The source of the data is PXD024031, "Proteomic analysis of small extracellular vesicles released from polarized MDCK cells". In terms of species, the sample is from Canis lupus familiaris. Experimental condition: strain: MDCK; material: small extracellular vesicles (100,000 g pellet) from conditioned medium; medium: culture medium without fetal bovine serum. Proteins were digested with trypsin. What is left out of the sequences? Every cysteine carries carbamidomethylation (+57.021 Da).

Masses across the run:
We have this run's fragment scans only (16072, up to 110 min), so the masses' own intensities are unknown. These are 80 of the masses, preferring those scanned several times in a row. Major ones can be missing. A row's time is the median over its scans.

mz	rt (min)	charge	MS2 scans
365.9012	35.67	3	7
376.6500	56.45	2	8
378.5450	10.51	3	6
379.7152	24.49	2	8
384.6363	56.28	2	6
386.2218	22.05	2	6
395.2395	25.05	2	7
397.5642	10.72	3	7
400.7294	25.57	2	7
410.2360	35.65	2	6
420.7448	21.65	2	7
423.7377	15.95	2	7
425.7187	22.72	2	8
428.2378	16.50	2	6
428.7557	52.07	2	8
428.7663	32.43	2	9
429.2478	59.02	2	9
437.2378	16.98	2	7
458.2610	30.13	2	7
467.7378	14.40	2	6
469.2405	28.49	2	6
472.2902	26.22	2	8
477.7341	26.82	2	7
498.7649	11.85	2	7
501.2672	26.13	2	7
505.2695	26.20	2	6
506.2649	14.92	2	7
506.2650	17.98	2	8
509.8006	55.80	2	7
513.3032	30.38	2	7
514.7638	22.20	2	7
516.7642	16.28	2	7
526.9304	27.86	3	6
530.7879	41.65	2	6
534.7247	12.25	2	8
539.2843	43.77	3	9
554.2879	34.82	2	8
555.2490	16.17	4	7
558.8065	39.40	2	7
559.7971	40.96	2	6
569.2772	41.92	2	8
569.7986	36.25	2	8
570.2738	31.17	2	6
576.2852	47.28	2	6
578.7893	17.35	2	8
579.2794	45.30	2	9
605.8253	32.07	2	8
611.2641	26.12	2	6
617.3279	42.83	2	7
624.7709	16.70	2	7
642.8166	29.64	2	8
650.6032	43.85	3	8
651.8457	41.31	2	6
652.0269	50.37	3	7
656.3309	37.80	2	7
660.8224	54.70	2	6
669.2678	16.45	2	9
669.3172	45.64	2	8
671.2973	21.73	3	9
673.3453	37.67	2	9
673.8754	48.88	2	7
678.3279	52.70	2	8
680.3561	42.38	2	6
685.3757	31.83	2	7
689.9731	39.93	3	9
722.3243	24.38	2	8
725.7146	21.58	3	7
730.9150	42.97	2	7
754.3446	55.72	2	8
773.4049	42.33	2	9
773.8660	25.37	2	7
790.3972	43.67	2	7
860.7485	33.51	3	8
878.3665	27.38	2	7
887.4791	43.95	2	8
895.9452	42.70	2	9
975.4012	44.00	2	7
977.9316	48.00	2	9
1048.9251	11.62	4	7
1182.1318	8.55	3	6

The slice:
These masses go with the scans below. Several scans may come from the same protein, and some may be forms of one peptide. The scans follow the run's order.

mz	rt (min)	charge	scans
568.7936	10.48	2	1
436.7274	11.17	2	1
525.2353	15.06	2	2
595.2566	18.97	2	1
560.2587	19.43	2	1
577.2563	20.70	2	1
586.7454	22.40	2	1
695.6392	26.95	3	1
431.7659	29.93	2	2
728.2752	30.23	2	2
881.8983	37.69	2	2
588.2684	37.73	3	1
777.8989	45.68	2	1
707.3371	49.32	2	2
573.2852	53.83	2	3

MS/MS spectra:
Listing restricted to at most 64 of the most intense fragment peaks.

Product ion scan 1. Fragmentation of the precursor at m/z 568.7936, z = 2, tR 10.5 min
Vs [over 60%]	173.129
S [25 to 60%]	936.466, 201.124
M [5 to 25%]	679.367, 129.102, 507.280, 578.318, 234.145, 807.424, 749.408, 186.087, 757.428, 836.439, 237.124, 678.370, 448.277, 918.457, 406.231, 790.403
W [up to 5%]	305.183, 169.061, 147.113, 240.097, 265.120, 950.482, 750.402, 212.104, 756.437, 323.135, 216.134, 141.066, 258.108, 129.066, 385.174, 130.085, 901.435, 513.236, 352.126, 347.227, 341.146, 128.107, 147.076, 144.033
Fragment annotation: 129.102 is y1-H2O, 130.085 is y1-NH3, 147.113 is y1, 173.129 is a2, 201.124 is b2, 216.134 is y2-H2O, 234.145 is y2, 240.097 is internal-EQ-H2O, 258.108 is internal-EQ, 305.183 is y3, 406.231 is y4, 507.280 is y5, 578.318 is y6, 679.367 is y7, 790.403 is y8-NH3, 807.424 is y8, 918.457 is y9-H2O, 936.466 is y9
Best candidate: TVEQTATTASK
Est. probability: 99%
Close rivals: nothing close

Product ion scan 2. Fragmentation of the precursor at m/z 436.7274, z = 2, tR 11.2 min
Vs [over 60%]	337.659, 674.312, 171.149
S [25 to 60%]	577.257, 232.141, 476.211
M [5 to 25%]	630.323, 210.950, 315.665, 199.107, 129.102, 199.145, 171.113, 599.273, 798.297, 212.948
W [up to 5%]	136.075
Fragment annotation: 171.113 is internal-PT-CO, 171.149 is a2, 199.107 is internal-PT, 199.145 is b2, 232.141 is y2, 337.659 is y6^2, 476.211 is y4, 577.257 is y5, 674.312 is y6
Best candidate: VVPTEDGR
Est. probability: 99%
Close rivals: nothing close

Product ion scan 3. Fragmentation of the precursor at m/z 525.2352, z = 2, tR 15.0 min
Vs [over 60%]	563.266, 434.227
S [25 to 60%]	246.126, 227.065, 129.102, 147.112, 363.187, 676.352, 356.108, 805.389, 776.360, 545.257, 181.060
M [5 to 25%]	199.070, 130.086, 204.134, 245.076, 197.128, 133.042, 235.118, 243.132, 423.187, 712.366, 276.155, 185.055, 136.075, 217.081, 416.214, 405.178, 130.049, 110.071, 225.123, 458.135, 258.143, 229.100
Fragment annotation: 129.102 is y1-H2O, 130.086 is y1-NH3, 147.112 is y1, 217.081 is a2, 225.123 is internal-EL-H2O, 227.065 is b2-H2O, 243.132 is internal-EL, 245.076 is b2, 258.143 is y2-H2O, 276.155 is y2, 356.108 is b3-H2O, 363.187 is y3, 416.214 is y4-H2O, 434.227 is y4, 545.257 is y5-H2O, 563.266 is y5, 676.352 is y6, 805.389 is y7
Best candidate: EDELEASEK
Est. probability: 99%
Close rivals: nothing close

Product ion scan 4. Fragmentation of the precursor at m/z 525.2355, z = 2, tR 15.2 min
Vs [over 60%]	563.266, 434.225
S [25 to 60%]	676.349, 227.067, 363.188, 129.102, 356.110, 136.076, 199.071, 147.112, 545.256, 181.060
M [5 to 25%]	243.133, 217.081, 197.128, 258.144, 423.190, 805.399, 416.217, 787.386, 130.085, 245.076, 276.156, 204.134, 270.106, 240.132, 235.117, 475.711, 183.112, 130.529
Same precursor as scan 3 and at about the same time. The peaks in common include scan 3's b2, y1, y2, y3, y4, y5, y6 and y7.
Fragment annotation: 129.102 is y1-H2O, 130.085 is y1-NH3, 147.112 is y1, 217.081 is a2, 227.067 is b2-H2O, 243.133 is internal-EL, 245.076 is b2, 258.144 is y2-H2O, 276.156 is y2, 356.110 is b3-H2O, 363.188 is y3, 416.217 is y4-H2O, 434.225 is y4, 545.256 is y5-H2O, 563.266 is y5, 676.349 is y6, 787.386 is y7-H2O, 805.399 is y7
Best candidate: EDELEASEK
Est. probability: 99%
Close rivals: nothing close

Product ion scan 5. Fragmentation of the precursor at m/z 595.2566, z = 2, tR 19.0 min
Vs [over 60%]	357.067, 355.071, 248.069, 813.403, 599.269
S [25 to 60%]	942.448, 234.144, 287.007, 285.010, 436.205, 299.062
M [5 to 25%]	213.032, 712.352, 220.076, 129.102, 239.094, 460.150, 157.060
Fragment annotation: 129.102 is y1-H2O, 220.076 is a2, 234.144 is y2, 248.069 is b2, 436.205 is y4, 460.150 is b4-H2O, 599.269 is y5, 712.352 is y6, 813.403 is y7, 942.448 is y8
Best candidate: SCETIYSDSK
Est. probability: 99%
Close rivals: nothing close

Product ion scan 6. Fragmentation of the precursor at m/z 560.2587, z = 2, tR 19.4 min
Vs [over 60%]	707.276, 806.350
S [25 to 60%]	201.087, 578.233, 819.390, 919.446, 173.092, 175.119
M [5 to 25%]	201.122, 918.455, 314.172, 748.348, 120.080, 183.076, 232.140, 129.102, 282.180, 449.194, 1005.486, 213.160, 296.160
Fragment annotation: 173.092 is a2, 175.119 is y1, 183.076 is b2-H2O, 201.087 is b2, 213.160 is internal-LV, 296.160 is b3-H2O, 314.172 is b3, 449.194 is y3, 578.233 is y4, 707.276 is y5, 806.350 is y6, 919.446 is y7
Best candidate: EALVEECNR
Est. probability: 99%
Close rivals: nothing close

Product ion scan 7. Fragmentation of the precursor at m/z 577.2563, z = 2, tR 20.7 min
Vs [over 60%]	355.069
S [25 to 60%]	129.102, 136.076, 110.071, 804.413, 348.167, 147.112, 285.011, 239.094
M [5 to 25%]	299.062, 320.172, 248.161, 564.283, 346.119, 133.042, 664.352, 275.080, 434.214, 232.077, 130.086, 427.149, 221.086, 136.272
Fragment annotation: no ion series assigned
Best candidate: unidentified

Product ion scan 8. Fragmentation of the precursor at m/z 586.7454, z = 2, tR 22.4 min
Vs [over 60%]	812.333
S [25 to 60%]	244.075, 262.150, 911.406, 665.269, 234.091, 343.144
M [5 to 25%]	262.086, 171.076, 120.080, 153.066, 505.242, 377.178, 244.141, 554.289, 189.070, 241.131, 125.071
Fragment annotation: 120.080 is F immonium, 234.091 is a2, 244.075 is b2-H2O, 244.141 is y2-H2O, 262.086 is b2, 262.150 is y2, 343.144 is b3-H2O, 377.178 is y3, 505.242 is y4, 665.269 is y5, 812.333 is y6, 911.406 is y7
Best candidate: CTVFCQDSR
Est. probability: 99%
Close rivals: nothing close

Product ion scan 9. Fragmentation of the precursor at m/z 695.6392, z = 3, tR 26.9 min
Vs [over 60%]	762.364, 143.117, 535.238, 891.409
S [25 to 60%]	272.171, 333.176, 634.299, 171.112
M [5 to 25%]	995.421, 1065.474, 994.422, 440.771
Fragment annotation: 143.117 is a2, 171.112 is b2, 333.176 is y3, 535.238 is y5, 634.299 is y6, 762.364 is y8, 891.409 is y9, 994.422 is b10, 995.421 is b10 13C, 1065.474 is b11
Best candidate: GIADAHQDGEAEEGAVSDGEK
Est. probability: 90%
Close rivals: nothing close

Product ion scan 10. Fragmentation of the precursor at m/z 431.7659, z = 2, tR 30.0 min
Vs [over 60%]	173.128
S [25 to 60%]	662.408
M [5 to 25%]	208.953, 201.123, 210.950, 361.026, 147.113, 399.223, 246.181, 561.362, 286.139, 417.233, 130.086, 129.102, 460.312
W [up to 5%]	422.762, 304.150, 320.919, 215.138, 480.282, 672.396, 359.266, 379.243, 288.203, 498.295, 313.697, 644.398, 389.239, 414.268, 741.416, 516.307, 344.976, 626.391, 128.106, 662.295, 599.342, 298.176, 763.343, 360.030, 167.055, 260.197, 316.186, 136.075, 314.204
Fragment annotation: no ion series assigned
Best candidate: not identified

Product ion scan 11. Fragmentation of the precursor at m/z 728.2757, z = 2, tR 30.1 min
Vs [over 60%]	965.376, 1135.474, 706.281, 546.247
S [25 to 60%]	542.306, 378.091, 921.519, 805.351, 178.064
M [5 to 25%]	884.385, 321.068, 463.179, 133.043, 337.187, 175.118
Fragment annotation: 133.043 is a1, 175.118 is y1, 321.068 is b2, 378.091 is b3, 546.247 is y4, 706.281 is y5, 805.351 is y6, 965.376 is y7, 1135.474 is y9
Best candidate: CCGLCVCPCNR
Est. probability: 99%
Close rivals: nothing close

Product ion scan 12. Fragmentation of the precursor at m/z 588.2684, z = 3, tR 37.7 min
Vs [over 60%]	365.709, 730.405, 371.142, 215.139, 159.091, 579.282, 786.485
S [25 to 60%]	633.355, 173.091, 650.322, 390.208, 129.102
Fragment annotation: 129.102 is y1-H2O, 159.091 is W immonium, 173.091 is b2, 365.709 is y7^2, 579.282 is y11-H2O^2, 633.355 is y6, 730.405 is y7
Best candidate: ATWGDGEDNSPSNVVSK
Est. probability: 60%
Close rivals: something else (prob. 40%)

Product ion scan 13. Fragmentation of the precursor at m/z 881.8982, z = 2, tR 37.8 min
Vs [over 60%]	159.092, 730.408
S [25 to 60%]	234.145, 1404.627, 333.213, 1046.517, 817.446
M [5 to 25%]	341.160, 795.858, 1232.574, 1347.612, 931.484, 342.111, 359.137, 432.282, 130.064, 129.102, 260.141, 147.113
Fragment annotation: 129.102 is y1-H2O, 147.113 is y1, 159.092 is W immonium, 234.145 is y2, 333.213 is y3, 341.160 is b3-H2O, 359.137 is internal-WGD, 432.282 is y4, 730.408 is y7, 795.858 is y15^2, 817.446 is y8, 931.484 is y9, 1046.517 is y10, 1232.574 is y12, 1347.612 is y13, 1404.627 is y14
Best candidate: ATWGDGEDNSPSNVVSK
Est. probability: 99%
Close rivals: nothing close

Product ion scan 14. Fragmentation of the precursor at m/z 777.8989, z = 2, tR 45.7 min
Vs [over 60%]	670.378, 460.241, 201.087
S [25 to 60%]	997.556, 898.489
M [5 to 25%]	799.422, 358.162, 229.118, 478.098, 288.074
Fragment annotation: 201.087 is b2, 229.118 is internal-EV, 358.162 is internal-EVE, 460.241 is y4, 670.378 is y6, 799.422 is y7, 898.489 is y8, 997.556 is y9
Best candidate: AEVEEVVEPLPSEK
Est. probability: 90%
Close rivals: nothing close

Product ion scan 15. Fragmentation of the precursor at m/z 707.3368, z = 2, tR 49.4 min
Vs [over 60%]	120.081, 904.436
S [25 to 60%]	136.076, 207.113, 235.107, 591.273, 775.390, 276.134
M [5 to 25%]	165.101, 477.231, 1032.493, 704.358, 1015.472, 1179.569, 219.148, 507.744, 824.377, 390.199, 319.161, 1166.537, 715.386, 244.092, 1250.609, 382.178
Fragment annotation: 120.081 is F immonium, 136.076 is Y immonium, 207.113 is a2, 235.107 is b2, 244.092 is internal-AGD, 276.134 is internal-FQ, 319.161 is y3, 382.178 is b3, 390.199 is y4, 477.231 is y5, 507.744 is y10-H2O^2, 591.273 is y6, 704.358 is y7, 775.390 is y8, 904.436 is y9, 1015.472 is y10-NH3, 1032.493 is y10, 1179.569 is y11, 1250.609 is y12
Best candidate: YAFQEALNSAGDK
Est. probability: 99%
Close rivals: nothing close

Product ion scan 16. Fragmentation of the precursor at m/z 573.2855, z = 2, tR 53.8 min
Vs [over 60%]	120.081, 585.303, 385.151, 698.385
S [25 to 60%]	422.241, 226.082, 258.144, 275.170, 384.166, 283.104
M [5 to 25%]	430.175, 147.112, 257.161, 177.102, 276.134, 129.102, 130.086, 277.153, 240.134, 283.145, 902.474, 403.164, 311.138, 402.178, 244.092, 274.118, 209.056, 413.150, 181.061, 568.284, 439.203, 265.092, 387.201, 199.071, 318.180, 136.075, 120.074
Fragment annotation: 120.081 is F immonium, 129.102 is y1-H2O, 130.086 is y1-NH3, 136.075 is Y immonium, 147.112 is y1, 226.082 is b2-H2O, 244.092 is b2, 257.161 is y2-H2O, 258.144 is y2-NH3, 275.170 is y2, 276.134 is internal-FQ, 277.153 is internal-IY, 283.104 is b3-H2O, 283.145 is internal-YF-CO, 311.138 is internal-YF, 318.180 is internal-GFI, 422.241 is y3, 430.175 is b4-H2O, 585.303 is y4, 698.385 is y5, 902.474 is y7
Best candidate: ENGFIYFQK
Est. probability: 99%
Close rivals: nothing close

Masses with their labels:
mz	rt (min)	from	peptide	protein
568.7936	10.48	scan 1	TVEQTATTASK	U1 small nuclear ribonucleoprotein A (A0A8C0PKY1)
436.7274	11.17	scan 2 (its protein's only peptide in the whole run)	VVPTEDGR	RAB3D (rests on one peptide)
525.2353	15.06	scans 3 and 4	EDELEASEK	A kinase-anchoring proteins AKAP-5 and AKAP-12 calmodulin (CaM)-binding domain-containing protein (A0A8C0MW20)
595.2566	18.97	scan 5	SCETIYSDSK	MET
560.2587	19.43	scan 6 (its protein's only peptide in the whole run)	EALVEECNR	HNF1A (rests on one peptide)
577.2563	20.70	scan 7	unknown	-
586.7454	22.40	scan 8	CTVFCQDSR	CLDN2
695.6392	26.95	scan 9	GIADAHQDGEAEEGAVSDGEK	A kinase-anchoring proteins AKAP-5 and AKAP-12 calmodulin (CaM)-binding domain-containing protein (A0A8C0MW20)
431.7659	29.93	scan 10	unknown	-
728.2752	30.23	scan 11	CCGLCVCPCNR	SNAP23
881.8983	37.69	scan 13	ATWGDGEDNSPSNVVSK	SNAP23
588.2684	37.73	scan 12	ATWGDGEDNSPSNVVSK (uncertain)	SNAP23, if the peptide is right
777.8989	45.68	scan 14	AEVEEVVEPLPSEK	A kinase-anchoring proteins AKAP-5 and AKAP-12 calmodulin (CaM)-binding domain-containing protein (A0A8C0MW20)
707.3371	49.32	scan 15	YAFQEALNSAGDK	Thioredoxin (A0A8C0N3X1)
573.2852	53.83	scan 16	ENGFIYFQK	BROX

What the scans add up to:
- Scans 3, 4, 9 and 14: 3 peptides of A kinase-anchoring proteins AKAP-5 and AKAP-12 calmodulin (CaM)-binding domain-containing protein (A0A8C0MW20). These scans cover residues 306-314, 412-425 and 553-573 of its 1760 residues.
- Scans 11 and 13: 2 peptides of Synaptosomal-associated protein (SNAP23, A0A8C0RQF5). These scans cover residues 79-89 and 101-117 of its 211 residues. Scan 12 may belong here too.